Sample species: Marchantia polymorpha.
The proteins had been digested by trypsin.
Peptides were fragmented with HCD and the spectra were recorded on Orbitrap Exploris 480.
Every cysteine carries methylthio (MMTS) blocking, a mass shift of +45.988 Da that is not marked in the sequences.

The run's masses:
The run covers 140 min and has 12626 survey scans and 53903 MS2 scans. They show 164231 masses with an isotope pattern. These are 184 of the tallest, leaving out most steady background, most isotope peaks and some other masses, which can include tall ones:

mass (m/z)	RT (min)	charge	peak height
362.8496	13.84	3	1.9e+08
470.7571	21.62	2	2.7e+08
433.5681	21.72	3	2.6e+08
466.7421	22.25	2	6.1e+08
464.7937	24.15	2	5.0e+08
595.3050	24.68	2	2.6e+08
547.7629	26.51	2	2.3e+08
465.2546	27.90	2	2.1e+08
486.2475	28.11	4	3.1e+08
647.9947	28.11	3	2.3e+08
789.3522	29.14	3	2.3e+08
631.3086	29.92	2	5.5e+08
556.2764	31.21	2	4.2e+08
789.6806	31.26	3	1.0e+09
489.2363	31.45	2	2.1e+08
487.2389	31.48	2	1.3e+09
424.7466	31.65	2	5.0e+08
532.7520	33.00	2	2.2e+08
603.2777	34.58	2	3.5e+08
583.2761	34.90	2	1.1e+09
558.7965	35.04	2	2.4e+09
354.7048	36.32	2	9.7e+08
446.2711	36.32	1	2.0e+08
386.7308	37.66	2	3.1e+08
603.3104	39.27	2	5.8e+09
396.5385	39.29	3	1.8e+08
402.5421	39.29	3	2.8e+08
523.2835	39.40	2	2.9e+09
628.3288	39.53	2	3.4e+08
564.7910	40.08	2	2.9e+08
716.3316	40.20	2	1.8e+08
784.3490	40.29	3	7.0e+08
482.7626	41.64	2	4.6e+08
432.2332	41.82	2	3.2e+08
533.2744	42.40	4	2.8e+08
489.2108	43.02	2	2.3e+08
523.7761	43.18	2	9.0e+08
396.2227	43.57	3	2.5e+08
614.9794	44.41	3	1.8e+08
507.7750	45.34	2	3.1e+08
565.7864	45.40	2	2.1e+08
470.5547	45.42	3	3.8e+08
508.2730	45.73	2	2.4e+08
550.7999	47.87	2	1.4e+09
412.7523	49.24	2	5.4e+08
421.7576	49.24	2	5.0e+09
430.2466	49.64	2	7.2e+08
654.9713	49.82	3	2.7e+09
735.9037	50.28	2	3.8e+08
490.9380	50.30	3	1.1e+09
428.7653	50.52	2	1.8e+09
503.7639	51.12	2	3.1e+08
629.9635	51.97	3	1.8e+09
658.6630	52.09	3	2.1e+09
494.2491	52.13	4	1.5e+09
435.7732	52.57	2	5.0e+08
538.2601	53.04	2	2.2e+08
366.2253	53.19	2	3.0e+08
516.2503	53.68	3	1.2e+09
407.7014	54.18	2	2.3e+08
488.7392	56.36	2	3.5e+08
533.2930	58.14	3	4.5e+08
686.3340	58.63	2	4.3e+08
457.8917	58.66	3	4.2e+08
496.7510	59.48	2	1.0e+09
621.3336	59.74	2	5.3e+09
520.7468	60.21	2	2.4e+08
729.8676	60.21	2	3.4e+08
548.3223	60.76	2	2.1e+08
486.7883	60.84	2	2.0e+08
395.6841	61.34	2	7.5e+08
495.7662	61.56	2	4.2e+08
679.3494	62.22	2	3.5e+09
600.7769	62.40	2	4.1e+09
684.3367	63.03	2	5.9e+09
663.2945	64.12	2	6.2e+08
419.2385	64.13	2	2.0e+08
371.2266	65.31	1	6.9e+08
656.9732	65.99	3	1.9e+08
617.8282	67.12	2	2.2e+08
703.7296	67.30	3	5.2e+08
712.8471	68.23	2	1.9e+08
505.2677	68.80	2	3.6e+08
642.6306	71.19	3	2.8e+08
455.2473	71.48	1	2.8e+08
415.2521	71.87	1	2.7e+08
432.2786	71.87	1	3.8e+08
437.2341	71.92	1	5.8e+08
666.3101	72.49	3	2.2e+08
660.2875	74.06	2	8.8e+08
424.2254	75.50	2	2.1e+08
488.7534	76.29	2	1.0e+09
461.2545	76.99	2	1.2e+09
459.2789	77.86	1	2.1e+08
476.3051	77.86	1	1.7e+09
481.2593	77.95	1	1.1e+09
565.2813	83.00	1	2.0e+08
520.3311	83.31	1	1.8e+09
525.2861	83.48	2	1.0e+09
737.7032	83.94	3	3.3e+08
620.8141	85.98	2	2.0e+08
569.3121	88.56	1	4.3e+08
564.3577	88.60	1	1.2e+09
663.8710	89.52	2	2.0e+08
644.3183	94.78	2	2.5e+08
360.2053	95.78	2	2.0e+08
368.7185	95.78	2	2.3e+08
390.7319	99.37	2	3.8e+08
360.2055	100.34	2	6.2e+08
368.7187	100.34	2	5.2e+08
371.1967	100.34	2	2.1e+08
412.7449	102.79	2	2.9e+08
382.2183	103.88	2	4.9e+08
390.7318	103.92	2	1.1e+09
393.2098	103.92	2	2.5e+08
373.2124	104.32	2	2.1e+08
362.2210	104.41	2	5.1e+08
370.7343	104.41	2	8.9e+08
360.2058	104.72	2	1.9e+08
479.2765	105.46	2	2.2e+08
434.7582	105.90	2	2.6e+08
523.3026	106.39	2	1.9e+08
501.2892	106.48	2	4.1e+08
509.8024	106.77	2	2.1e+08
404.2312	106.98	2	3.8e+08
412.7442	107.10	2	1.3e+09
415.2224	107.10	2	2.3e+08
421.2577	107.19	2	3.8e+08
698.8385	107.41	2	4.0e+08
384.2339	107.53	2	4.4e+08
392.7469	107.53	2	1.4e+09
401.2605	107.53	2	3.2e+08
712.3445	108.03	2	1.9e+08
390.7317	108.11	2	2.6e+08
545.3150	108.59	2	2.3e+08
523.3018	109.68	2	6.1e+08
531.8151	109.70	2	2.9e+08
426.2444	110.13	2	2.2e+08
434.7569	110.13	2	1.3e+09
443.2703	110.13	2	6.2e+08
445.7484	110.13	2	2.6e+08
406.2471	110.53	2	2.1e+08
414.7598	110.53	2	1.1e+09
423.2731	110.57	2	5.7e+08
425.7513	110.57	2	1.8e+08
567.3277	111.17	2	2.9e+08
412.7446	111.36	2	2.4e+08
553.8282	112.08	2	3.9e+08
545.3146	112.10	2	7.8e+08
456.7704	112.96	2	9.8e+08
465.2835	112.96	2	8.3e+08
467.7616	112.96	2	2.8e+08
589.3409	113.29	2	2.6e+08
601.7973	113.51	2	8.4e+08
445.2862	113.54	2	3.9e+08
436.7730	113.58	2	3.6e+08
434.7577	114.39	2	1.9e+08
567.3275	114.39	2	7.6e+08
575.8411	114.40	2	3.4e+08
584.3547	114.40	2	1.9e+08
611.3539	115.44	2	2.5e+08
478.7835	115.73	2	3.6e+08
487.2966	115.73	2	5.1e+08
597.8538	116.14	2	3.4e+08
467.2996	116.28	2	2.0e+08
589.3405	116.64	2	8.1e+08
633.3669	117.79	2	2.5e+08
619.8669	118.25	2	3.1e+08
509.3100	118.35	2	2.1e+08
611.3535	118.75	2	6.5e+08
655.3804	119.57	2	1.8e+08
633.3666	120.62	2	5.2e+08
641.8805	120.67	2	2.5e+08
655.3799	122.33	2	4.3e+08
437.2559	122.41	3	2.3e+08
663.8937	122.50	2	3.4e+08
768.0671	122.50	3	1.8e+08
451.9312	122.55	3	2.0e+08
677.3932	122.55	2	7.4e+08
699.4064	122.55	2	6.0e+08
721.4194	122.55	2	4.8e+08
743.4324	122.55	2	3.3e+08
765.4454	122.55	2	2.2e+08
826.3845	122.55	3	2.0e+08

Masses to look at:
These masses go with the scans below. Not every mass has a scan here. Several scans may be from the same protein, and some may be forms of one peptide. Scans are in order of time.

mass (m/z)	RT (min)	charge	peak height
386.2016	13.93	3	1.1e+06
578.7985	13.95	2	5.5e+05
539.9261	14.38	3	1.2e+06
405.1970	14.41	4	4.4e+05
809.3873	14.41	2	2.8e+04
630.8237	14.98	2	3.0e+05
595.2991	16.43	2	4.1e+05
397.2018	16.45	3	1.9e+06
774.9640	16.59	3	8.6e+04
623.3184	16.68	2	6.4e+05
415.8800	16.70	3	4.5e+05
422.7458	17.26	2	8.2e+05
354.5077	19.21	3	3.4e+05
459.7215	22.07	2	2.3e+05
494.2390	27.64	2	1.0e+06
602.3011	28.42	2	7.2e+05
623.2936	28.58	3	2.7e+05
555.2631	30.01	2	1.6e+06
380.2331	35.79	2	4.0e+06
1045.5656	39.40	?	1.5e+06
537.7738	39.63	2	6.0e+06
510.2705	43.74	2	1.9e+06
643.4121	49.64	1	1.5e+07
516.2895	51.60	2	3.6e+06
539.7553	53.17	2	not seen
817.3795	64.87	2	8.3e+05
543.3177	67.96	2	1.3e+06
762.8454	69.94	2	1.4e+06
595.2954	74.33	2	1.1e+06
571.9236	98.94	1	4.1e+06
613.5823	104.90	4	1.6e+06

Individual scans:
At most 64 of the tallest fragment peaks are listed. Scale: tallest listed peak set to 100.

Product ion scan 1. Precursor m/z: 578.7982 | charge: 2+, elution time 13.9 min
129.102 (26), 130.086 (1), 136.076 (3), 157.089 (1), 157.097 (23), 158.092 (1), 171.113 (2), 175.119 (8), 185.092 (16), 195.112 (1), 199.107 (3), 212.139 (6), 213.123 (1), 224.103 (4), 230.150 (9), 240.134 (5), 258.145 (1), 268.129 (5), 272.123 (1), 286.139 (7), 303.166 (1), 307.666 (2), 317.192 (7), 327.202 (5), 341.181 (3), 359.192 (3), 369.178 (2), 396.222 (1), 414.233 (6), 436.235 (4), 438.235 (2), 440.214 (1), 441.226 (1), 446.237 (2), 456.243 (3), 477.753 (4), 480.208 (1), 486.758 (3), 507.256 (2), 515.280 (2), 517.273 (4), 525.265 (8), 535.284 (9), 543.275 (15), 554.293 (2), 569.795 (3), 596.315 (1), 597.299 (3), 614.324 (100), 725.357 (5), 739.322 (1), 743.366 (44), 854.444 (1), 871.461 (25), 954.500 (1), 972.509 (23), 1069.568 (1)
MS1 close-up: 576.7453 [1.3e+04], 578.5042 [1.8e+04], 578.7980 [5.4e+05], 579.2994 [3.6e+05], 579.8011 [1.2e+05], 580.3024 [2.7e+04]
Interpreted peaks: 157.097 a2, 158.092 y1-NH3, 171.113 internal PT-CO, 175.119 y1, 185.092 b2, 199.107 internal PT, 212.139 internal TK-H2O, 230.150 internal TK, 258.145 a3, 268.129 b3-H2O, 272.123 internal AEA, 286.139 b3, 307.666 y6++, 317.192 y3, 327.202 internal PTK, 341.181 internal TKE-H2O, 359.192 internal TKE, 369.178 internal PAEA, 396.222 b4-H2O, 414.233 b4, 436.235 y8++, 440.214 internal PAEAA, 446.237 y4, 456.243 internal PTKE, 477.753 y9-H2O++, 486.758 y9++, 515.280 a5, 517.273 y5, 525.265 b5-H2O, 535.284 y10++, 543.275 b5, 569.795 parent-H2O++, 596.315 y6-H2O, 597.299 y6-NH3, 614.324 y6, 725.357 y7-H2O, 743.366 y7, 871.461 y8, 954.500 y9-H2O, 972.509 y9, 1069.568 y10
Call: SPTKEPAEAAR (0.99)

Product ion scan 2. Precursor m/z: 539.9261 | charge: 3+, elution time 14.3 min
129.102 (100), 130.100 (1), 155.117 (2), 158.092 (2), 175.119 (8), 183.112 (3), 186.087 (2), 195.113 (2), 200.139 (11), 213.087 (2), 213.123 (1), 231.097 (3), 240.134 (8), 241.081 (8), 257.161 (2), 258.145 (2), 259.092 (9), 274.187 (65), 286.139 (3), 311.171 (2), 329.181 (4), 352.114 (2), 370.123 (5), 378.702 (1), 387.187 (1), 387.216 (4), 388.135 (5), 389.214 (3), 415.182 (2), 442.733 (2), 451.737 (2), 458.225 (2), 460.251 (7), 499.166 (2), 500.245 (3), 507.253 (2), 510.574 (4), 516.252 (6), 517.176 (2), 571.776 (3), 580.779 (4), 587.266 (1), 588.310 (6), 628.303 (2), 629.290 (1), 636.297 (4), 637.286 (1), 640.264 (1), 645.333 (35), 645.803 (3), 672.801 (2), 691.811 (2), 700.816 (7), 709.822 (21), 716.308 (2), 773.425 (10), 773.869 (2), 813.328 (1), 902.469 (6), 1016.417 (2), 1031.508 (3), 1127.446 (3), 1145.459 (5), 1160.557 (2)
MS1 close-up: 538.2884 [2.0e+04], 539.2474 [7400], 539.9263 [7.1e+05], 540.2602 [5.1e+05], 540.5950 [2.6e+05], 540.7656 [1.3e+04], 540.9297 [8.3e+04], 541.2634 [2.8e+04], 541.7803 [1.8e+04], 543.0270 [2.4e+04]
Interpreted peaks: 158.092 y1-NH3, 175.119 y1, 183.112 b2-NH3, 186.087 internal GQ, 195.113 y3++, 200.139 b2, 231.097 internal EE-CO, 240.134 internal KE-H2O, 241.081 internal EE-H2O, 257.161 y2-NH3, 258.145 internal KE, 259.092 internal EE, 274.187 y2, 286.139 internal ADV, 311.171 b3-H2O, 329.181 b3, 370.123 internal EEE-H2O, 378.702 y7-NH3++, 387.187 internal KEE, 387.216 y7++, 388.135 internal EEE, 389.214 y3, 442.733 y8-H2O++, 451.737 y8++, 458.225 b4, 460.251 y4, 507.253 y9-H2O++, 516.252 y13+++, 517.176 internal EEEE, 571.776 y10-H2O++, 580.779 y10++, 587.266 b5, 588.310 y5, 628.303 y6-NH3, 636.297 y11-H2O++, 645.333 y6, 672.801 b12++, 700.816 y12-H2O++, 709.822 y12++, 716.308 b6, 773.425 y7, 773.869 y13++, 902.469 y8, 1031.508 y9, 1160.557 y10
Call: AKEEEEEKGQADVR (0.99)

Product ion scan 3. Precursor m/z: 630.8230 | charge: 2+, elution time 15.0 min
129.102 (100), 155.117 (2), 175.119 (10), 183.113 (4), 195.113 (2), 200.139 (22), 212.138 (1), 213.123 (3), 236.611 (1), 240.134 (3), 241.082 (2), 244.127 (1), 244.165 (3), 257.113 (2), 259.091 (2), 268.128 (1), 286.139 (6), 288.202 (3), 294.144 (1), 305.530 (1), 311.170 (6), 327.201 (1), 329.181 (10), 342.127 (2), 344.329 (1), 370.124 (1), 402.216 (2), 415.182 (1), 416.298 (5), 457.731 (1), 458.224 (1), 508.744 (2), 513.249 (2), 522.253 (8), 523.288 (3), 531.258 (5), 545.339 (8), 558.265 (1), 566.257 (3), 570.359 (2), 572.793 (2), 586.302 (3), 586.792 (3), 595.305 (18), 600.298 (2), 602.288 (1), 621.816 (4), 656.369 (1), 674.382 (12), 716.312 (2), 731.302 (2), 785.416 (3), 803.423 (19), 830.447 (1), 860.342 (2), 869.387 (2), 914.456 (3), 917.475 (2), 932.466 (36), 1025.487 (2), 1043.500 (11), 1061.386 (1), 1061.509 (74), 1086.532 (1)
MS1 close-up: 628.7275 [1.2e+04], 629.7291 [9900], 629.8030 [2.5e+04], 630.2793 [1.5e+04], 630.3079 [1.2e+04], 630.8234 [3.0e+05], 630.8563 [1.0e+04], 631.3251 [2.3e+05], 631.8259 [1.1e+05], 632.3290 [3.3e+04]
Interpreted peaks: 175.119 y1, 183.113 b2-NH3, 200.139 b2, 241.082 internal EE-H2O, 259.091 internal EE, 288.202 y2, 311.170 b3-H2O, 329.181 b3, 402.216 y6++, 416.298 y3, 457.731 y7-H2O++, 458.224 b4, 522.253 y8-H2O++, 531.258 y8++, 545.339 y4, 586.302 y9-H2O++, 586.792 y9-NH3++, 595.305 y9++, 621.816 parent-H2O++, 656.369 y5-H2O, 674.382 y5, 716.312 b6, 785.416 y6-H2O, 803.423 y6, 914.456 y7-H2O, 932.466 y7, 1043.500 y8-H2O, 1061.509 y8, 1086.532 b9
Call: AKEEEEEKIR (0.50) / AKEEEEEKLR (0.50)

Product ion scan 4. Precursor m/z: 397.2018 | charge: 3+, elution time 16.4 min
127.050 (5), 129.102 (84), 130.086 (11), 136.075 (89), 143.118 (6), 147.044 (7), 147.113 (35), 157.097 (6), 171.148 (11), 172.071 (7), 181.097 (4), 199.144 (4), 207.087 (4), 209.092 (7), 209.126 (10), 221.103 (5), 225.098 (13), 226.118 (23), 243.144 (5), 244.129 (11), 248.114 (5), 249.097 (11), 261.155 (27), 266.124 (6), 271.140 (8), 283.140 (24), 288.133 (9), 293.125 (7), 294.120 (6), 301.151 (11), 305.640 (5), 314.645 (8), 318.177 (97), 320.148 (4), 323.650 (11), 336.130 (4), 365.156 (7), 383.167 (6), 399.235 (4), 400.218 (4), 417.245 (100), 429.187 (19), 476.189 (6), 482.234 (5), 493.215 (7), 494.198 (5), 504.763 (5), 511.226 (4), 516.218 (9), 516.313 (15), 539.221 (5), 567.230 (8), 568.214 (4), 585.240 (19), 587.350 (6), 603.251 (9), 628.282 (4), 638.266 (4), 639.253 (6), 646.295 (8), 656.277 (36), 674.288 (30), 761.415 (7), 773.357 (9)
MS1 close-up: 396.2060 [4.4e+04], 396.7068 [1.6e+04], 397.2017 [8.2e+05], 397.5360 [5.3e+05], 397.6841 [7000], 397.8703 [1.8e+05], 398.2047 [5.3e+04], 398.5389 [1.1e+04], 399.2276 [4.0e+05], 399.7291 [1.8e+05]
Interpreted peaks: 129.102 y1-H2O, 130.086 y1-NH3, 136.075 Imm-Y, 147.113 y1, 157.097 internal VG, 171.148 internal VV-CO, 172.071 internal GN, 199.144 internal VV, 207.087 internal HS-H2O, 209.126 y4++, 225.098 internal HS, 243.144 y2-H2O, 244.129 y2-NH3, 261.155 y2, 266.124 internal QH, 271.140 internal VGN, 293.125 b5-H2O++, 301.151 y3-NH3, 318.177 y3, 383.167 internal HSSA, 399.235 y4-H2O, 400.218 y4-NH3, 417.245 y4, 429.187 b3, 504.763 y10-H2O++, 516.218 b4, 516.313 y5, 585.240 b5-H2O, 587.350 y6, 603.251 b5, 646.295 a6, 656.277 b6-H2O, 674.288 b6, 761.415 y8, 773.357 b7
Call: YQHSSAVVGNK (0.99)

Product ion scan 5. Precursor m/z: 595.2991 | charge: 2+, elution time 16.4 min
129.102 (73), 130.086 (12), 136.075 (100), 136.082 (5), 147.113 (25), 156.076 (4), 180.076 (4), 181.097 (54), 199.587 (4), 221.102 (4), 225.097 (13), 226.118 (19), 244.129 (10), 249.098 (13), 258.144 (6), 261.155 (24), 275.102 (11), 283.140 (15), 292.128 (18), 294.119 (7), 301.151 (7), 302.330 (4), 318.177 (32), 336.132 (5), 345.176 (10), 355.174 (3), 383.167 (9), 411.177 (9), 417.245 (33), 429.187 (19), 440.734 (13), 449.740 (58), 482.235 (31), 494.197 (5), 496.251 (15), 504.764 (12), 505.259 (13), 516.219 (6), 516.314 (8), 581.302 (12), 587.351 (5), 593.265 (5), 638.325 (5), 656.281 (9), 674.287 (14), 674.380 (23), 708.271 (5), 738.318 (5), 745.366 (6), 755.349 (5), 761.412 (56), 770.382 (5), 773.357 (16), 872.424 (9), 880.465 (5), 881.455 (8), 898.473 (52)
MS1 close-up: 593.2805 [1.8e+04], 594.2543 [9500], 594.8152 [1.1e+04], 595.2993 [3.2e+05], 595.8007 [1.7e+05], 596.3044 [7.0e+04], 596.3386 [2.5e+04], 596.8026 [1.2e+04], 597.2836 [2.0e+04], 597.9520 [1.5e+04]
Same neutral mass as scan 4, in a different charge state and at about the same time. The peaks in common include scan 4's b7, y1, y2, y3, y4, y5, y6 and y8.
Interpreted peaks: 129.102 y1-H2O, 130.086 y1-NH3, 136.075 Imm-Y, 147.113 y1, 225.097 internal HS, 244.129 y2-NH3, 258.144 internal SAV, 261.155 y2, 275.102 b2-NH3, 292.128 b2, 301.151 y3-NH3, 318.177 y3, 345.176 internal SSAV, 383.167 internal HSSA, 411.177 b3-H2O, 417.245 y4, 429.187 b3, 440.734 y9-H2O++, 449.740 y9++, 504.764 y10-H2O++, 505.259 y10-NH3++, 516.219 b4, 516.314 y5, 587.351 y6, 656.281 b6-H2O, 674.287 b6, 674.380 y7, 745.366 a7, 755.349 b7-H2O, 761.412 y8, 773.357 b7, 872.424 b8, 880.465 y9-H2O, 898.473 y9
Call: YQHSSAVVGNK (0.99)

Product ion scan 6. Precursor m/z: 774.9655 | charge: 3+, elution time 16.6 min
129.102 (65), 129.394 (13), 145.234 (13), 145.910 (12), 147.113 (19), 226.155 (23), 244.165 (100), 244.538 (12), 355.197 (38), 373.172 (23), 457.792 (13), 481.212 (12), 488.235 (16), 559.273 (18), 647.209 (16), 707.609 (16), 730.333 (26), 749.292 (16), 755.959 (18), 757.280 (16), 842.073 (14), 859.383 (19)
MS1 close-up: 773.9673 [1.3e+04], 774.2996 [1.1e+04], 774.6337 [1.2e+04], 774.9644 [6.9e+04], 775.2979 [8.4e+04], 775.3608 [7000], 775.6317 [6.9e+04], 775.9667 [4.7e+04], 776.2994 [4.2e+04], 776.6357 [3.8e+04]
Interpreted peaks: nothing assigned
Call: unassigned

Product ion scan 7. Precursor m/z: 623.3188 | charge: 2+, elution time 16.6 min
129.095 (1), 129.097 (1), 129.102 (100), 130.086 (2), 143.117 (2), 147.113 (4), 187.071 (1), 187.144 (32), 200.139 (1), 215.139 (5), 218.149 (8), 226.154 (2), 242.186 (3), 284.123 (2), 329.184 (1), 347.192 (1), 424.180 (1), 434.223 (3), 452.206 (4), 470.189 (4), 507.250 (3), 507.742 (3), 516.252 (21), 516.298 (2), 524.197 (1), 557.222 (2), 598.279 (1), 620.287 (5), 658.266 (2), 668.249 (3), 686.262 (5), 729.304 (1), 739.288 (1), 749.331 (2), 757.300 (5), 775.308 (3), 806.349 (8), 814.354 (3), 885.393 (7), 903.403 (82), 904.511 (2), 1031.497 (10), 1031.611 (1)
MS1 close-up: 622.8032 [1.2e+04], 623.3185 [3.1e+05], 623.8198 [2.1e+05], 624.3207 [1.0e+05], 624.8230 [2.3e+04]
Interpreted peaks: 129.102 y1-H2O, 130.086 y1-NH3, 147.113 y1, 187.071 internal GE, 187.144 a2, 200.139 y2-H2O, 215.139 b2, 218.149 y2, 226.154 internal KP, 242.186 internal IK, 284.123 internal PGE, 329.184 y3-H2O, 347.192 y3, 434.223 y4, 452.206 y9++, 470.189 internal PGEGE, 507.250 y10-H2O++, 507.742 y10-NH3++, 516.252 y10++, 557.222 internal PGEGES, 620.287 y6, 749.331 y7, 806.349 y8, 885.393 y9-H2O, 903.403 y9, 1031.497 y10
Call: TIKPGEGESEAK (0.99)

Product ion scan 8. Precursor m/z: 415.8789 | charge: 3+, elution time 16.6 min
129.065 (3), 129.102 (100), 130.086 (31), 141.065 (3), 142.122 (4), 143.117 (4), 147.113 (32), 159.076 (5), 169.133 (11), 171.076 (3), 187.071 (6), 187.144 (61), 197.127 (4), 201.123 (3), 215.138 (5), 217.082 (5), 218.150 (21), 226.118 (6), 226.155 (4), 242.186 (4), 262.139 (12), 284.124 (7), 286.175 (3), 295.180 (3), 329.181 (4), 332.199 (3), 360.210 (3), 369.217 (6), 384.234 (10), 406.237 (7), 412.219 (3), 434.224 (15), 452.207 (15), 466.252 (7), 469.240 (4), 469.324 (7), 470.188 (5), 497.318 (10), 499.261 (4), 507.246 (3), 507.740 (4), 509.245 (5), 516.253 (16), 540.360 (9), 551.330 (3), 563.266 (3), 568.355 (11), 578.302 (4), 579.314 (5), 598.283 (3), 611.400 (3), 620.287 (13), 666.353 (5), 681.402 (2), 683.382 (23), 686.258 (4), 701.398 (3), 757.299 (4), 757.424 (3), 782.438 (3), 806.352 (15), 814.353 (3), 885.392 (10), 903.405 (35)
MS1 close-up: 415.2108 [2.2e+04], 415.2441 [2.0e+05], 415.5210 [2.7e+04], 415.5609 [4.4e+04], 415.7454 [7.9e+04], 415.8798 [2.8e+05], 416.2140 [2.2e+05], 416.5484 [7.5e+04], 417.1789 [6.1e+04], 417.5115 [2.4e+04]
Same neutral mass as scan 7, in a different charge state and at about the same time. Recurring here: scan 7's y1, y2, y4, y6, y8, y9, y9++ and y10++.
Interpreted peaks: 129.102 y1-H2O, 130.086 y1-NH3, 147.113 y1, 159.076 internal GE-CO, 187.071 internal GE, 187.144 a2, 197.127 b2-H2O, 201.123 y2-NH3, 215.138 b2, 217.082 internal ES, 218.150 y2, 226.155 internal KP, 242.186 internal IK, 284.124 internal PGE, 329.181 y3-H2O, 412.219 internal KPGE, 434.224 y4, 452.207 y9++, 470.188 internal PGEGE, 507.246 y10-H2O++, 507.740 y10-NH3++, 516.253 y10++, 563.266 y5, 620.287 y6, 806.352 y8, 885.392 y9-H2O, 903.405 y9
Call: TIKPGEGESEAK (0.90)
Probably co-isolated: RVQLADK (2+, m/z 415.25): 262.139 y2, 384.234 b3, 497.318 b4, 568.355 b5, 683.382 b6

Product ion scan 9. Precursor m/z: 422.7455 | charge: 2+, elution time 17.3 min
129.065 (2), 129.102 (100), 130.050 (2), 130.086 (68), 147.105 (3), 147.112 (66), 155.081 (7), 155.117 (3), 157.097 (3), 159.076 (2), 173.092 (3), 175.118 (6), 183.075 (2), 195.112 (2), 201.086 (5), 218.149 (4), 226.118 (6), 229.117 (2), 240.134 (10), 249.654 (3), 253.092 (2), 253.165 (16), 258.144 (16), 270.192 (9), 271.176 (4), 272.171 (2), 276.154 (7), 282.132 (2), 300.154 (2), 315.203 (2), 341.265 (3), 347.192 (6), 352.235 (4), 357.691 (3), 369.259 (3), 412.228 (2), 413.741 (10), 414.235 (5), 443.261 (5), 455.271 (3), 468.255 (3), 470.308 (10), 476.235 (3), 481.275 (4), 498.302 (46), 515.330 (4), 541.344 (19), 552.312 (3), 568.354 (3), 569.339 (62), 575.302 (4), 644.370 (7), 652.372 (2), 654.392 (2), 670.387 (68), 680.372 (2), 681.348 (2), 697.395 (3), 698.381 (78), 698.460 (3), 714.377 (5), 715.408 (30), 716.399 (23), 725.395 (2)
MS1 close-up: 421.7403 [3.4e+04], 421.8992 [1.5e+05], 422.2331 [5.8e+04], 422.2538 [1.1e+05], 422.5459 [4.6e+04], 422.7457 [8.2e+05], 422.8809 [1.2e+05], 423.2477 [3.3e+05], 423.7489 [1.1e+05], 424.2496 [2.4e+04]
Interpreted peaks: 129.102 y1-H2O, 130.086 y1-NH3, 147.112 y1, 173.092 internal EA-CO, 183.075 internal EA-H2O, 201.086 internal EA, 229.117 internal VE, 249.654 b4++, 253.165 b2-NH3, 258.144 y2-H2O, 270.192 b2, 276.154 y2, 300.154 internal VEA, 341.265 a3, 347.192 y3, 352.235 b3-NH3, 357.691 y6-NH3++, 369.259 b3, 413.741 parent-H2O++, 414.235 parent-NH3++, 470.308 a4, 476.235 y4, 481.275 b4-NH3, 498.302 b4, 541.344 a5, 552.312 b5-NH3, 569.339 b5, 575.302 y5, 670.387 a6, 680.372 b6-H2O, 681.348 b6-NH3, 698.381 b6, 714.377 y6-NH3
Call: LRVEAEK (0.99)

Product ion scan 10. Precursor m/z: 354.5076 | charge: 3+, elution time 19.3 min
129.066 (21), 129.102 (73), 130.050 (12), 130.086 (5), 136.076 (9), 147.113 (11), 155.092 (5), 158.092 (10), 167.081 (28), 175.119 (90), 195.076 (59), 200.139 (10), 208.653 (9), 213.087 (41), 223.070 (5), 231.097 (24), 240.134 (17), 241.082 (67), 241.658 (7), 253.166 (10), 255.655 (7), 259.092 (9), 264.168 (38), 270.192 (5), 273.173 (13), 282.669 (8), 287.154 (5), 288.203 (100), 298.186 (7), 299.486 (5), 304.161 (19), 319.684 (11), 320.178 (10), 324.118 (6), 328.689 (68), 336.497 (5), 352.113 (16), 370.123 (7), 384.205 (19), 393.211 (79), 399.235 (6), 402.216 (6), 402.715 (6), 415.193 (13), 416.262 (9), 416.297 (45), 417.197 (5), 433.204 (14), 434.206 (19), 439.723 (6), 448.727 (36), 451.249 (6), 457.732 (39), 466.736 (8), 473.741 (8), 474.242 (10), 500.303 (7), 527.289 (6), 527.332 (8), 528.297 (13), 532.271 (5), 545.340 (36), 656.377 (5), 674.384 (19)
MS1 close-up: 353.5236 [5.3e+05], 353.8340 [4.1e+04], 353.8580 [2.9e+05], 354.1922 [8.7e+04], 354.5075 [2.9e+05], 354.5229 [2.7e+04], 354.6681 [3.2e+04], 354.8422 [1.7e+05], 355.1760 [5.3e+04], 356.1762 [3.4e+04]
Interpreted peaks: 158.092 y1-NH3, 175.119 y1, 200.139 y3-NH3++, 208.653 y3++, 231.097 a2, 241.082 b2-H2O, 259.092 b2, 264.168 y4-H2O++, 273.173 y4++, 288.203 y2, 328.689 y5-H2O++, 370.123 b3-H2O, 393.211 y6-H2O++, 402.216 y6++, 402.715 y6++ M+1, 416.297 y3, 457.732 y7-H2O++, 466.736 y7++, 527.332 y4-H2O, 545.340 y4, 656.377 y5-H2O, 674.384 y5
Call: EEEEEKIR (0.50) / EEEEEKLR (0.50)
Probably co-isolated: LREQVEER (3+, m/z 353.52): 270.192 b2, 304.161 y2, 399.235 b3, 433.204 y3, 527.289 b4, 532.271 y4

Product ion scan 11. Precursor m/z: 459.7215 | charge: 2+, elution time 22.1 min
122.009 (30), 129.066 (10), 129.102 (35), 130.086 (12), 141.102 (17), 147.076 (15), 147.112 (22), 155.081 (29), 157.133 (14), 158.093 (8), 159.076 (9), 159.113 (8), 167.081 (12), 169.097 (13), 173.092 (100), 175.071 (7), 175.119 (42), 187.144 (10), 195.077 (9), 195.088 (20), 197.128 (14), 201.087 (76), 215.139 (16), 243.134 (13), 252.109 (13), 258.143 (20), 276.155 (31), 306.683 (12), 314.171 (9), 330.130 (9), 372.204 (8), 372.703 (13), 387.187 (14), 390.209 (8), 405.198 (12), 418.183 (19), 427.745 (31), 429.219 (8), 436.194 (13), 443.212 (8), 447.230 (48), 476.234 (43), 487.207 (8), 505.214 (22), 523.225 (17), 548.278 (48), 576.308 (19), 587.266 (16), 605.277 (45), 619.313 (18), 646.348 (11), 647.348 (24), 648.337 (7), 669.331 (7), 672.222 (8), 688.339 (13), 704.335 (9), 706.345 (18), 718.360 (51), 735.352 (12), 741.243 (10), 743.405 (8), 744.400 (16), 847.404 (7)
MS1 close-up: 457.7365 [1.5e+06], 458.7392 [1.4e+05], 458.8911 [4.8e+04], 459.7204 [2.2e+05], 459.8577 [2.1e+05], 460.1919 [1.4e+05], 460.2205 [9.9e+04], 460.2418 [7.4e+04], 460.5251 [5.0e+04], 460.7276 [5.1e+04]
Interpreted peaks: 129.102 y1-H2O, 130.086 y1-NH3, 147.112 y1, 173.092 a2, 201.087 b2, 258.143 y2-H2O, 276.155 y2, 314.171 b3, 330.130 internal EAE, 387.187 y3-H2O, 405.198 y3, 443.212 b4, 476.234 y4, 587.266 y5-H2O, 605.277 y5, 718.360 y6, 847.404 y7
Call: AEIEAEEK (0.99)

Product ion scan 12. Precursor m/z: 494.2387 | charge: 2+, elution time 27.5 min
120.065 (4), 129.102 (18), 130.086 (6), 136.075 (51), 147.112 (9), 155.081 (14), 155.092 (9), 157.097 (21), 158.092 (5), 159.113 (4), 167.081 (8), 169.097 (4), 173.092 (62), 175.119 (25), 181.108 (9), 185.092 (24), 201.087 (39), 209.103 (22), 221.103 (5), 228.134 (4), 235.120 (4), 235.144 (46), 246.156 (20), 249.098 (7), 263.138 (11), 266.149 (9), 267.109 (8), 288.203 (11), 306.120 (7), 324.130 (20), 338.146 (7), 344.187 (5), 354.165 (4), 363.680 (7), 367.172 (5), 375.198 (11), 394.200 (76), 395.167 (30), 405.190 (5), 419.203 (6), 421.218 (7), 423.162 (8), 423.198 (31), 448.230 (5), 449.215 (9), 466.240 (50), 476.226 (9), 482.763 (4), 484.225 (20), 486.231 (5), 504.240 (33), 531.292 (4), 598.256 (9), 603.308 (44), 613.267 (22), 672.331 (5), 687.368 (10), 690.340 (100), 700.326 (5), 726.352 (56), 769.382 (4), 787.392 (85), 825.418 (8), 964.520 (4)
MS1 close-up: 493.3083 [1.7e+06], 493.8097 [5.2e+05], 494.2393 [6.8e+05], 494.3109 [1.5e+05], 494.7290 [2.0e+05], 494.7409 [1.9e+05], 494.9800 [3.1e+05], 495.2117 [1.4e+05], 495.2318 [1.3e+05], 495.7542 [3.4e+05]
Interpreted peaks: 157.097 internal PS-CO, 158.092 y1-NH3, 167.081 internal PS-H2O, 173.092 a2, 175.119 y1, 185.092 internal PS, 201.087 b2, 246.156 y2, 375.198 y3, 394.200 y7++, 486.231 y4-H2O, 504.240 y4, 603.308 y5, 672.331 y6-H2O, 690.340 y6, 769.382 y7-H2O, 787.392 y7
Call: AEPSVEEAR (0.99)

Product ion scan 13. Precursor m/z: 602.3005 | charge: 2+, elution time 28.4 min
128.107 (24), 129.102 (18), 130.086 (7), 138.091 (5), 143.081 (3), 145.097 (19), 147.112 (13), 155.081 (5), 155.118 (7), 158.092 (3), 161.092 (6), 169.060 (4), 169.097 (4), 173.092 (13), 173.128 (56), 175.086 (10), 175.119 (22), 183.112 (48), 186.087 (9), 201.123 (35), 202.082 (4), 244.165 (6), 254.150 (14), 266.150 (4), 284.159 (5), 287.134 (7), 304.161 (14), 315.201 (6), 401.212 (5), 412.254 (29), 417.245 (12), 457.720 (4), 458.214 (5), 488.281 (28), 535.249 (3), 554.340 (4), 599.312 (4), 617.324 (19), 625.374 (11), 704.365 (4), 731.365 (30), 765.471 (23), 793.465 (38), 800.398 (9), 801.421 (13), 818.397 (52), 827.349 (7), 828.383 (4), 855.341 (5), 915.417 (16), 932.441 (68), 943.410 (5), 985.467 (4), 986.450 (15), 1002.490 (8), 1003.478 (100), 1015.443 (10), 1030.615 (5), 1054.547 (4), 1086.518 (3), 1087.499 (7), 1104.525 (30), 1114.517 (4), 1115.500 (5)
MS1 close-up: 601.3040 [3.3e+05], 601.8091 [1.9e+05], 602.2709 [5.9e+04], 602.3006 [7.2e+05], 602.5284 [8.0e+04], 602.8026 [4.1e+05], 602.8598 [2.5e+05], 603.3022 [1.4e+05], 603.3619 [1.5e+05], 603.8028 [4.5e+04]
Interpreted peaks: 145.097 internal TA-CO, 155.081 internal TA-H2O, 158.092 y1-NH3, 173.092 internal TA, 173.128 a2, 175.119 y1, 183.112 b2-H2O, 186.087 internal AN, 201.123 b2, 202.082 internal NS, 244.165 a3, 254.150 b3-H2O, 287.134 y2-NH3, 304.161 y2, 417.245 y3, 457.720 y8-H2O++, 458.214 y8-NH3++, 488.281 y4, 599.312 y5-H2O, 617.324 y5, 731.365 y6, 818.397 y7, 915.417 y8-NH3, 932.441 y8, 985.467 y9-H2O, 986.450 y9-NH3, 1003.478 y9, 1086.518 y10-H2O, 1087.499 y10-NH3, 1104.525 y10
Call: VTANSNEAIER (0.99)

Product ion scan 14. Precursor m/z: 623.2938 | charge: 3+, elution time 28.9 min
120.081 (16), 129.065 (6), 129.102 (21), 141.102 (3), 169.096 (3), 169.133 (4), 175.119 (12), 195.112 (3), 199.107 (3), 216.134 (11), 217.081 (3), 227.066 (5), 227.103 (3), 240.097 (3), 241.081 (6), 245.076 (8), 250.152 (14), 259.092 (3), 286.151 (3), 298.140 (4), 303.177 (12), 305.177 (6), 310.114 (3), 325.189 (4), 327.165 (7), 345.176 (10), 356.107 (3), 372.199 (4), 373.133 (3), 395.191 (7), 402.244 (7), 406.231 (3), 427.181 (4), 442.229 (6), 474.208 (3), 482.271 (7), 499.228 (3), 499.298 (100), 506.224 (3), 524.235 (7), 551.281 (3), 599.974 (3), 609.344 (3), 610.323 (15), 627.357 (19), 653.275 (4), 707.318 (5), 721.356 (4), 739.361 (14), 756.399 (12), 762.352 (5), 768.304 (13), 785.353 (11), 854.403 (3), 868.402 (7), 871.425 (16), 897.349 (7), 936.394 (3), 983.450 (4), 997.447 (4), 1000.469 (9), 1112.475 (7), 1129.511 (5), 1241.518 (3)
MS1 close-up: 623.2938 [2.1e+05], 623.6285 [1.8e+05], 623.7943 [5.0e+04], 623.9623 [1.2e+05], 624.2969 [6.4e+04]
Interpreted peaks: 141.102 internal PA-CO, 169.096 internal PA, 175.119 y1, 195.112 internal PP, 199.107 b2-NH3, 216.134 b2, 217.081 internal ED-CO, 227.066 internal ED-H2O, 227.103 internal EP, 241.081 internal EE-H2O, 245.076 internal ED, 250.152 y4++, 259.092 internal EE, 286.151 y2-NH3, 298.140 internal PAE, 303.177 y2, 325.189 internal QPV, 327.165 b3-H2O, 345.176 b3, 373.133 internal DEQ, 395.191 internal EPPA, 402.244 y3, 427.181 internal PAEE, 442.229 b4, 482.271 y4-NH3, 499.228 b9++, 499.298 y4, 524.235 internal PPAEE, 610.323 b6, 627.357 y5, 653.275 internal PPAEEE, 721.356 b7-H2O, 739.361 b7, 756.399 y6, 762.352 y13++, 854.403 y7-NH3, 868.402 b8, 871.425 y7, 983.450 y8-NH3, 997.447 b9, 1000.469 y8, 1112.475 b10, 1129.511 y9, 1241.518 b11
Call: SKEPPAEEEDEQPVQR (0.99)

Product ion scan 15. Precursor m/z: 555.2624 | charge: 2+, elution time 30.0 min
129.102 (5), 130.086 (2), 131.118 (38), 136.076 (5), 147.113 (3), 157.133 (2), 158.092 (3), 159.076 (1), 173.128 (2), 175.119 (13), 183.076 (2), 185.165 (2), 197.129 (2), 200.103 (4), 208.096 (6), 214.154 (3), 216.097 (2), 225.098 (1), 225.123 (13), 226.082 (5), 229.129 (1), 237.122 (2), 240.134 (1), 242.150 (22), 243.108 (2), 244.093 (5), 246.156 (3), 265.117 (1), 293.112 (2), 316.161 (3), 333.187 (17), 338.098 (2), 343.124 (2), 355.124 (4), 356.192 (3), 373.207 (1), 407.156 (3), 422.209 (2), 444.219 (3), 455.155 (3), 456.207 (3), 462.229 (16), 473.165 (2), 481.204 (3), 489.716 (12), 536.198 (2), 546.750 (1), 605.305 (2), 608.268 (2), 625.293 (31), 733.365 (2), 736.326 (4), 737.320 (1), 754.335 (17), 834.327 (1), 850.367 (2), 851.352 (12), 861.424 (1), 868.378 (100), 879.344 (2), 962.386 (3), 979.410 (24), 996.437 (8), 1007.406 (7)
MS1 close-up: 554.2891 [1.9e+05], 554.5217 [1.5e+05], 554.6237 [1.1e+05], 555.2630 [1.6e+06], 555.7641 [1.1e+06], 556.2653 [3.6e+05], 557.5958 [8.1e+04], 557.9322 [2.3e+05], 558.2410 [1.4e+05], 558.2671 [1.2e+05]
Interpreted peaks: 136.076 Imm-Y, 158.092 y1-NH3, 159.076 internal SA, 175.119 y1, 214.154 a2, 216.097 internal NE-CO, 225.123 b2-NH3, 226.082 internal NE-H2O, 229.129 y2-NH3, 242.150 b2, 243.108 internal QN, 244.093 internal NE, 246.156 y2, 265.117 internal EY-CO, 293.112 internal EY, 316.161 y3-NH3, 333.187 y3, 356.192 b3, 407.156 internal NEY, 444.219 y4-H2O, 462.229 y4, 489.716 y8-H2O++, 536.198 internal NEYE, 546.750 parent-NH3++, 608.268 y5-NH3, 625.293 y5, 736.326 y6-H2O, 754.335 y6, 850.367 y7-H2O, 851.352 y7-NH3, 868.378 y7, 979.410 y8-NH3, 996.437 y8
Call: LQNEYESAR (0.99)

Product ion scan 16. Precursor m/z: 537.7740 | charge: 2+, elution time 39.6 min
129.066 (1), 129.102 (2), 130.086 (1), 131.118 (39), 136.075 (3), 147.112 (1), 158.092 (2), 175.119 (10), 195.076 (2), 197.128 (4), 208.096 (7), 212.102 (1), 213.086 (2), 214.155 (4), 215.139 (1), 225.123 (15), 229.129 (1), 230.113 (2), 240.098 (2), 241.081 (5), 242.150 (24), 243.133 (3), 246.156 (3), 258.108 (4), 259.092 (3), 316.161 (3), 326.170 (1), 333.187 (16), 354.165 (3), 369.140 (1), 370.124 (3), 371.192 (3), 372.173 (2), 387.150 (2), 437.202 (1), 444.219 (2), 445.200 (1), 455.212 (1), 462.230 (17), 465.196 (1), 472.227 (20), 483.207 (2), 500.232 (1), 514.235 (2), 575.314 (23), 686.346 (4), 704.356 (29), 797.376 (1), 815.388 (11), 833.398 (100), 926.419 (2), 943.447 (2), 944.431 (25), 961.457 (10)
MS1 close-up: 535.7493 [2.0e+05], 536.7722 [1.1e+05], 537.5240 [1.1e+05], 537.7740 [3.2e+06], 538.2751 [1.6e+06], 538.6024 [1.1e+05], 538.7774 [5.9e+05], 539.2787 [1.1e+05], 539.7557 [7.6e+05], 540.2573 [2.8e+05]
Interpreted peaks: 158.092 y1-NH3, 175.119 y1, 214.155 a2, 215.139 internal EL-CO, 225.123 b2-NH3, 229.129 y2-NH3, 230.113 internal QE-CO, 240.098 internal QE-H2O, 241.081 internal EE-H2O, 242.150 b2, 243.133 internal EL, 246.156 y2, 258.108 internal QE, 259.092 internal EE, 316.161 y3-NH3, 333.187 y3, 354.165 b3-NH3, 369.140 internal QEE-H2O, 371.192 b3, 372.173 internal EEL, 387.150 internal QEE, 444.219 y4-H2O, 445.200 y4-NH3, 462.230 y4, 472.227 y8-H2O++, 483.207 b4-NH3, 500.232 b4, 575.314 y5, 686.346 y6-H2O, 704.356 y6, 815.388 y7-H2O, 833.398 y7, 943.447 y8-H2O, 944.431 y8-NH3, 961.457 y8
Call: LQEELESAR (0.99)

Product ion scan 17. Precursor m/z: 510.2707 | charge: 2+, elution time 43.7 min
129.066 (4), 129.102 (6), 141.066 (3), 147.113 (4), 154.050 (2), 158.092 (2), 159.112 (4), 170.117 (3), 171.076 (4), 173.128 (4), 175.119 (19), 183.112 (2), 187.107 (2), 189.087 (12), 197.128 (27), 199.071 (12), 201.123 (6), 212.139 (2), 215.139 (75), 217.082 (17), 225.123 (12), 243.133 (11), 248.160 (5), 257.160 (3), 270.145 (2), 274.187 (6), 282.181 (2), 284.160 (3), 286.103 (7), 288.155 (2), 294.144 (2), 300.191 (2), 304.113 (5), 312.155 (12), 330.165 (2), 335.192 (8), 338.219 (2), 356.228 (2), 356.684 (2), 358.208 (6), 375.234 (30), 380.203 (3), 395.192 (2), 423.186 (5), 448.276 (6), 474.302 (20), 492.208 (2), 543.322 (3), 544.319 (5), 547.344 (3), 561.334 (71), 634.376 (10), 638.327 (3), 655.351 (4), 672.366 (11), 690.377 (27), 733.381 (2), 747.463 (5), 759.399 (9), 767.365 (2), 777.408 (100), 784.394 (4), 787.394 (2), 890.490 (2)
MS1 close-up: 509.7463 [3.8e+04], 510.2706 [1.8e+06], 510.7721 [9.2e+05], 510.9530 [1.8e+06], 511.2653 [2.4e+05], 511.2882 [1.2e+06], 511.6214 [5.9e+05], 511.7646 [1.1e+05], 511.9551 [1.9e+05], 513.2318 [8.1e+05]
Interpreted peaks: 158.092 y1-NH3, 159.112 internal SV-CO, 173.128 internal LS-CO, 175.119 y1, 183.112 internal LS-H2O, 187.107 internal SV, 189.087 internal SE-CO, 199.071 internal SE-H2O, 201.123 internal LS, 215.139 a2, 217.082 internal SE, 225.123 b2-H2O, 243.133 b2, 257.160 y2-NH3, 270.145 internal SVT-H2O, 274.187 y2, 282.181 internal VTV-H2O, 286.103 internal SES-H2O, 288.155 internal SVT, 300.191 internal VTV, 304.113 internal SES, 312.155 b3-H2O, 330.165 b3, 358.208 y3-NH3, 375.234 y3, 380.203 y7-H2O++, 474.302 y4, 543.322 y5-H2O, 561.334 y5, 672.366 y6-H2O, 690.377 y6, 759.399 y7-H2O, 777.408 y7, 890.490 y8
Call: ELSESVTVR (0.99)
Probably co-isolated: KVQGNQELSVISTK (3+, m/z 510.95): 147.113 y1, 248.160 y2, 335.192 y3, 356.228 b3, 448.276 y4, 547.344 y5, 634.376 y6, 655.351 b6, 747.463 y7, 784.394 b7

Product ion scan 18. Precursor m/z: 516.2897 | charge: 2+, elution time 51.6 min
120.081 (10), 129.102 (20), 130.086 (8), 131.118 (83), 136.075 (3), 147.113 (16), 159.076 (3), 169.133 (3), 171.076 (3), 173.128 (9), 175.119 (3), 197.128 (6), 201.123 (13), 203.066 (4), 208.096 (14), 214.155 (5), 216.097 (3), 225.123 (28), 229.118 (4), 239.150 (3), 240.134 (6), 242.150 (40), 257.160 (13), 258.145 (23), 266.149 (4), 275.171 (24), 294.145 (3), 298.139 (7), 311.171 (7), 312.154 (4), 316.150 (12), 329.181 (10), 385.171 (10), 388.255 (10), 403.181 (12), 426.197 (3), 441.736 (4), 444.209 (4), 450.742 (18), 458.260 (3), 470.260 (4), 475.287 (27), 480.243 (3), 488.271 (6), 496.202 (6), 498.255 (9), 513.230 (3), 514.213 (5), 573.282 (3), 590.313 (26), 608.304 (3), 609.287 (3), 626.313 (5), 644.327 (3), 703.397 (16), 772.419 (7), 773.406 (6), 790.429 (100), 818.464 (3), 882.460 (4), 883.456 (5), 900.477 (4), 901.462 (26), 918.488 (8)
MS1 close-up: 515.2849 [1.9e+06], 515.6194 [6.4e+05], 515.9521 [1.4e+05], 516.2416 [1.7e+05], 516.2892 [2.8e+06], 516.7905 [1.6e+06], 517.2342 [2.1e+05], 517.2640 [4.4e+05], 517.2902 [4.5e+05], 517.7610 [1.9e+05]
Interpreted peaks: 129.102 y1-H2O, 130.086 y1-NH3, 147.113 y1, 173.128 internal SL-CO, 201.123 internal SL, 203.066 internal DS, 214.155 a2, 216.097 internal QS, 225.123 b2-NH3, 229.118 internal LD, 242.150 b2, 257.160 y2-H2O, 258.145 y2-NH3, 275.171 y2, 298.139 internal SLD-H2O, 311.171 b3-H2O, 312.154 b3-NH3, 316.150 internal SLD, 329.181 b3, 388.255 y3, 403.181 internal SLDS, 444.209 internal QSLD, 450.742 y8-H2O++, 458.260 y4-NH3, 475.287 y4, 573.282 y5-NH3, 590.313 y5, 626.313 b6-H2O, 644.327 b6, 703.397 y6, 772.419 y7-H2O, 773.406 y7-NH3, 790.429 y7, 900.477 y8-H2O, 901.462 y8-NH3, 918.488 y8
Call: LQSLDSLQK (0.99)

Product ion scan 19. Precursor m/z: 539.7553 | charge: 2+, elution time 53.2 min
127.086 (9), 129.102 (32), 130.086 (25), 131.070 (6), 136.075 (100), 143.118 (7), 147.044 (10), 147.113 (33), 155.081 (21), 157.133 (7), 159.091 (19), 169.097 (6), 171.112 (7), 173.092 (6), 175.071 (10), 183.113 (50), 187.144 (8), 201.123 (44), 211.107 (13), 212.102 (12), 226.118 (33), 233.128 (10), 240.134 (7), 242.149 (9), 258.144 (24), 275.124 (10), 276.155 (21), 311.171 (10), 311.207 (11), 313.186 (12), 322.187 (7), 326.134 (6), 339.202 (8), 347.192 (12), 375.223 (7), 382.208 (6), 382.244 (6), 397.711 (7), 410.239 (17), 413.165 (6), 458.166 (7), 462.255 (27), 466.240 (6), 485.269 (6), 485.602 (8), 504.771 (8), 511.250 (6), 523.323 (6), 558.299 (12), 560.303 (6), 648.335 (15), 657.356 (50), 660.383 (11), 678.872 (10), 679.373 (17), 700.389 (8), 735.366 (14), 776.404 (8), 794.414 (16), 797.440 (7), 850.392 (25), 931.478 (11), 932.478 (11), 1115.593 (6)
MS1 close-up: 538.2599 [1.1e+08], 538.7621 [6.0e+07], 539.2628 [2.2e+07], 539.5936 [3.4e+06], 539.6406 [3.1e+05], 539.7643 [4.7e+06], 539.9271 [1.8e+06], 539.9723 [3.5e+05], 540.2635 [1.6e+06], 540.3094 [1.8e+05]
Interpreted peaks: 129.102 y1-H2O, 130.086 y1-NH3, 147.113 y1, 159.091 Imm-W, 201.123 a2, 211.107 b2-H2O, 258.144 y2-H2O, 276.155 y2, 326.134 b3-H2O, 375.223 y3, 413.165 b4-H2O, 462.255 y4, 648.335 y5, 735.366 y6, 850.392 y7
Call: EVDSWSVEK (0.99)

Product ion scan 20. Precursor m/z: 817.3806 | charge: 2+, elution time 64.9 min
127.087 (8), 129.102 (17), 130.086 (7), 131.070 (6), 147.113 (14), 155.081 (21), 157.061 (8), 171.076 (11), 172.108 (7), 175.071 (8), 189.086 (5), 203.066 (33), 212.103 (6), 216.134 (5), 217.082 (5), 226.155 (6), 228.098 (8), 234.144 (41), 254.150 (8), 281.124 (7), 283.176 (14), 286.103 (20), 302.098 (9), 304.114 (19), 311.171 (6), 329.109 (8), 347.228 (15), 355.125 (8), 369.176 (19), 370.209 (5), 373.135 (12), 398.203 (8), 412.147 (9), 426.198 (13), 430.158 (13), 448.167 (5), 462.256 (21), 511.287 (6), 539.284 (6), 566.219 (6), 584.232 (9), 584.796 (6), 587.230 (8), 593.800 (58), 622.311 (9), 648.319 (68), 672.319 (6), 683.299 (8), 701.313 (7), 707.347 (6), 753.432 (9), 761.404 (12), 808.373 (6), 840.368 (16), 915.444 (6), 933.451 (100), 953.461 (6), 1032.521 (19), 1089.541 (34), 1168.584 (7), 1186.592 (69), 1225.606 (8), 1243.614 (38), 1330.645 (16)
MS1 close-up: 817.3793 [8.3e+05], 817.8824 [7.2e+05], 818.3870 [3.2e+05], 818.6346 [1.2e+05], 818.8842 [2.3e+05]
Interpreted peaks: 127.087 internal GP-CO, 129.102 y1-H2O, 130.086 y1-NH3, 147.113 y1, 155.081 internal GP, 171.076 internal TS-H2O, 175.071 a2, 189.086 internal TS, 203.066 b2, 212.103 internal GPG, 216.134 y2-H2O, 217.082 internal DT, 234.144 y2, 254.150 internal PGV, 286.103 b3-H2O, 302.098 internal GED, 304.114 b3, 311.171 internal GPGV, 347.228 y3, 369.176 internal PGVD, 373.135 b4-H2O, 426.198 internal PGVDG, 430.158 b5-H2O, 448.167 b5, 462.256 y4, 539.284 internal PGVDGI, 584.232 b7-H2O, 584.796 y12-H2O++, 593.800 y12++, 622.311 y13++, 648.319 y6, 683.299 b8-H2O, 701.313 b8, 707.347 y15-H2O++, 761.404 y7, 808.373 parent-H2O++, 915.444 y9-H2O, 933.451 y9, 1032.521 y10, 1089.541 y11, 1168.584 y12-H2O, 1186.592 y12, 1225.606 y13-H2O, 1243.614 y13, 1330.645 y14
Call: SDTSGPGVDGIGEDISK (0.98)

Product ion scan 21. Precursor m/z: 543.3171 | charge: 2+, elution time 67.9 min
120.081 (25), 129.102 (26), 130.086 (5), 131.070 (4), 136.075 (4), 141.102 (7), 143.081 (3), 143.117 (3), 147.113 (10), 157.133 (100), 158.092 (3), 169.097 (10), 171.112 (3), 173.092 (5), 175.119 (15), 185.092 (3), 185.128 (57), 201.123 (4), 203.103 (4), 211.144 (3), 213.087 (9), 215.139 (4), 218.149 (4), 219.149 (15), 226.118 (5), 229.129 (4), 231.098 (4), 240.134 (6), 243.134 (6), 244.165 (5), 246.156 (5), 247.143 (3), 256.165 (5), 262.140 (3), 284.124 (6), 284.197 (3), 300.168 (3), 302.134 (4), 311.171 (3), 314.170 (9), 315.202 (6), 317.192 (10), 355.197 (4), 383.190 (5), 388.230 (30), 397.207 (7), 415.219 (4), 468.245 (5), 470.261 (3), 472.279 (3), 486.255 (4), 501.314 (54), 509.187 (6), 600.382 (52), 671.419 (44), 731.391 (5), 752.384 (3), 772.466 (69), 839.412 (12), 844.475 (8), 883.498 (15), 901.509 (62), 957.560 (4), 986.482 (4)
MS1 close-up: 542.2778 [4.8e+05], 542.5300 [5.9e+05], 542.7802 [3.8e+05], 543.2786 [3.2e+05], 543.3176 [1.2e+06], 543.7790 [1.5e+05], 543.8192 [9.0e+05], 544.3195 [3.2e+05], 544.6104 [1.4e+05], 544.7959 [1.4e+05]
Interpreted peaks: 143.081 internal AA, 143.117 internal AV-CO, 157.133 a2, 158.092 y1-NH3, 171.112 internal AV, 173.092 internal TA, 175.119 y1, 185.128 b2, 203.103 internal ET-CO, 213.087 internal ET-H2O, 215.139 internal LE-CO, 229.129 y2-NH3, 231.098 internal ET, 243.134 internal LE, 246.156 y2, 256.165 internal LAA, 284.124 internal ETA-H2O, 284.197 internal AVL, 300.168 y3-NH3, 302.134 internal ETA, 314.170 b3, 317.192 y3, 388.230 y4, 397.207 b4-H2O, 415.219 b4, 468.245 b5-H2O, 486.255 b5, 501.314 y5, 600.382 y6, 671.419 y7, 772.466 y8, 883.498 y9-H2O, 901.509 y9
Call: ALETAVLAAAR (0.99)

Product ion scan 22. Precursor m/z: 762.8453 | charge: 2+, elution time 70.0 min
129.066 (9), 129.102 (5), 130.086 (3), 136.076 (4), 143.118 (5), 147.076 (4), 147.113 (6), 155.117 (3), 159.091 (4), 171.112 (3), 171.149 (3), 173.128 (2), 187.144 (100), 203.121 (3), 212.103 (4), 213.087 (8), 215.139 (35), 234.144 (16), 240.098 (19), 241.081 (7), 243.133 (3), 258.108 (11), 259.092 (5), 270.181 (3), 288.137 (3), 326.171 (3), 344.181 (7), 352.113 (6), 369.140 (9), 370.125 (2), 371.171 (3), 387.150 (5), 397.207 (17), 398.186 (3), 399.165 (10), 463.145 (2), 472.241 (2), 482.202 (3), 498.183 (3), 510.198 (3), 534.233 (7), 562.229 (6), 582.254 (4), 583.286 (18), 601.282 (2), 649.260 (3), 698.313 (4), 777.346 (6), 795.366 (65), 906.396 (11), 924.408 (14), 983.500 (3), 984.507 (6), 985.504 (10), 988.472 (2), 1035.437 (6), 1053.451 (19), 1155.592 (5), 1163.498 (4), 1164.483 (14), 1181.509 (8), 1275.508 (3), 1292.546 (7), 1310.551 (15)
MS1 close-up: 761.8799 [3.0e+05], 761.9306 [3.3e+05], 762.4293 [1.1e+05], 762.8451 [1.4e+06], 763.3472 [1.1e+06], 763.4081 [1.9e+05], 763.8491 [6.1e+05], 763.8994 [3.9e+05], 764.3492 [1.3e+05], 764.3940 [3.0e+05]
Interpreted peaks: 129.102 y1-H2O, 130.086 y1-NH3, 136.076 Imm-Y, 147.113 y1, 159.091 Imm-W, 187.144 a2, 213.087 internal PD, 215.139 b2, 234.144 y2, 240.098 internal EQ-H2O, 241.081 internal EE-H2O, 243.133 internal LE, 258.108 internal EQ, 259.092 internal EE, 326.171 b3-H2O, 344.181 b3, 369.140 internal EQE-H2O, 387.150 internal EQE, 397.207 y3, 398.186 y6++, 399.165 internal PDW, 472.241 b4, 562.229 internal PDWY, 582.254 y9-H2O++, 583.286 y4, 601.282 b5, 649.260 internal PDWYS, 698.313 y5, 795.366 y6, 906.396 y7-H2O, 924.408 y7, 1035.437 y8-H2O, 1053.451 y8, 1163.498 y9-H2O, 1164.483 y9-NH3, 1181.509 y9, 1292.546 y10-H2O, 1310.551 y10
Call: TLEQEEPDWYSK (0.99)

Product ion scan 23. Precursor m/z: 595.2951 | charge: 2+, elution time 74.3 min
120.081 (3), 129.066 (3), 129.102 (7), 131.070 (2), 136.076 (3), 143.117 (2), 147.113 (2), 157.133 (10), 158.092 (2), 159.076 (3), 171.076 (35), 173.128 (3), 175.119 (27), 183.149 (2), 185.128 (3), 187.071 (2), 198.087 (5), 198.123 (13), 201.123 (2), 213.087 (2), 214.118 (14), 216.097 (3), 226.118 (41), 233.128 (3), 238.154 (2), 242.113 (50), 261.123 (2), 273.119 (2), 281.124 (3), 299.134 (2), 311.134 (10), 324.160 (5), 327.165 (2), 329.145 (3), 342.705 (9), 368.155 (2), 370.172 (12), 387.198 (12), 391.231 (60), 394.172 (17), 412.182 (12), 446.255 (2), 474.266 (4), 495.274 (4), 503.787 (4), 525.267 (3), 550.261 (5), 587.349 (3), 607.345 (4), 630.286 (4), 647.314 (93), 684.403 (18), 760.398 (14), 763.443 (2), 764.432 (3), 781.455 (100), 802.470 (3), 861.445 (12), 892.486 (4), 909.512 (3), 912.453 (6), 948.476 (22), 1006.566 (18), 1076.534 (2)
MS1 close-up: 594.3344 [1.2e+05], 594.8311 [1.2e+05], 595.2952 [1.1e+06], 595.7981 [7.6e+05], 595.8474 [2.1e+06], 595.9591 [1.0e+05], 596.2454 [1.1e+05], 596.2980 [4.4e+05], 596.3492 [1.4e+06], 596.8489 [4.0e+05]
Interpreted peaks: 129.066 internal GA, 136.076 Imm-Y, 158.092 y1-NH3, 159.076 internal AS, 171.076 b2, 175.119 y1, 198.087 internal GAS-H2O, 213.087 internal PD, 214.118 a3, 216.097 internal GAS, 233.128 internal PY-CO, 242.113 b3, 261.123 internal PY, 273.119 y2-NH3, 311.134 b4-H2O, 324.160 y5++, 329.145 b4, 370.172 y3-NH3, 387.198 y3, 412.182 b5-H2O, 525.267 b6-H2O, 550.261 y4, 630.286 y5-NH3, 647.314 y5, 760.398 y6, 861.445 y7, 948.476 y8, 1076.534 y10
Call: [+42.0106]-AGASTLPYPDR (0.99)
Probably co-isolated: AIPQPPIALDR (2+, m/z 595.85): 185.128 b2, 474.266 y4, 587.349 y5, 684.403 y6, 781.455 y7, 909.512 y8, 1006.566 y9

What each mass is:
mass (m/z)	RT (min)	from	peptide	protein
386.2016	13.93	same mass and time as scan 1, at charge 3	SPTKEPAEAAR	NAD(P)-binding domain-containing protein (A0A176W156)
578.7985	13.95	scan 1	SPTKEPAEAAR	NAD(P)-binding domain-containing protein (A0A176W156)
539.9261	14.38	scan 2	AKEEEEEKGQADVR	NAD(P)-binding domain-containing protein (A0A176W156)
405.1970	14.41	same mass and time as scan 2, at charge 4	AKEEEEEKGQADVR	NAD(P)-binding domain-containing protein (A0A176W156)
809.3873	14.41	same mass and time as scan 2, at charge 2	AKEEEEEKGQADVR	NAD(P)-binding domain-containing protein (A0A176W156)
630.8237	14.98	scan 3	AKEEEEEKIR (I or L uncertain)	NAD(P)-binding domain-containing protein (A0A176W156)
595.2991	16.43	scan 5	YQHSSAVVGNK	ACB domain-containing protein (A0A176VB61)
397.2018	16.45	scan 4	YQHSSAVVGNK	ACB domain-containing protein (A0A176VB61)
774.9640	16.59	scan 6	no label	-
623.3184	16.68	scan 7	TIKPGEGESEAK	NAD(P)-binding domain-containing protein (A0A176W156)
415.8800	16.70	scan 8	TIKPGEGESEAK	NAD(P)-binding domain-containing protein (A0A176W156)
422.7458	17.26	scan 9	LRVEAEK	NAD(P)-binding domain-containing protein (A0A176W156)
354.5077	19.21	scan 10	EEEEEKIR (I or L uncertain)	NAD(P)-binding domain-containing protein (A0A176W156)
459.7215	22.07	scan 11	AEIEAEEK	NAD(P)-binding domain-containing protein (A0A176W156)
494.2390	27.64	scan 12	AEPSVEEAR	ACB domain-containing protein (A0A176VB61)
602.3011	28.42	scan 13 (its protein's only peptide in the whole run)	VTANSNEAIER	UBA domain-containing protein (A0AAF6BC59) (rests on one peptide)
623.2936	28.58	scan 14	SKEPPAEEEDEQPVQR	NAD(P)-binding domain-containing protein (A0A176W156)
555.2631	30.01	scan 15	LQNEYESAR	NAD(P)-binding domain-containing protein (A0A176W156)
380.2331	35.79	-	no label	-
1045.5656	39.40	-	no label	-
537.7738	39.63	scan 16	LQEELESAR	ACB domain-containing protein (A0A176VB61)
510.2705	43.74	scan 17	ELSESVTVR	ACB domain-containing protein (A0A176VB61)
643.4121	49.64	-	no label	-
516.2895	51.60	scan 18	LQSLDSLQK	ACB domain-containing protein (A0A176VB61)
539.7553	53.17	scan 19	EVDSWSVEK	ACB domain-containing protein (A0A176VB61)
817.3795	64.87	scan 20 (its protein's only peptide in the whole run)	SDTSGPGVDGIGEDISK	GB1/RHD3-type G domain-containing protein (A0A176VM62) (rests on one peptide)
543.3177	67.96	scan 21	ALETAVLAAAR	NAD(P)-binding domain-containing protein (A0A176W156)
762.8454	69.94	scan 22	TLEQEEPDWYSK	ACB domain-containing protein (A0A176VB61)
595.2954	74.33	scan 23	[+42.0106]-AGASTLPYPDR	ACB domain-containing protein (A0A176VB61)
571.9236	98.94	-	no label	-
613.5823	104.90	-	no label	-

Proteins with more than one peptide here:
- Scans 1, 2, 3, 7, 8, 9, 10, 11, 14, 15 and 21: 10 peptides of NAD(P)-binding domain-containing protein (AXG93_1712s1040, A0A176W156). These scans cover residues 130-145, 492-500, 543-553, 572-579, 668-677, 724-730, 796-809, 1012-1023 and 1163-1173 of its 1213 residues.
- Scans 4, 5, 12, 16, 17, 18, 19, 22 and 23: 8 peptides of ACB domain-containing protein (AXG93_4101s1150, A0A176VB61). These scans cover residues 58-68, 150-161, 203-211, 278-288, 357-365, 647-664 and 716-724 of its 770 residues.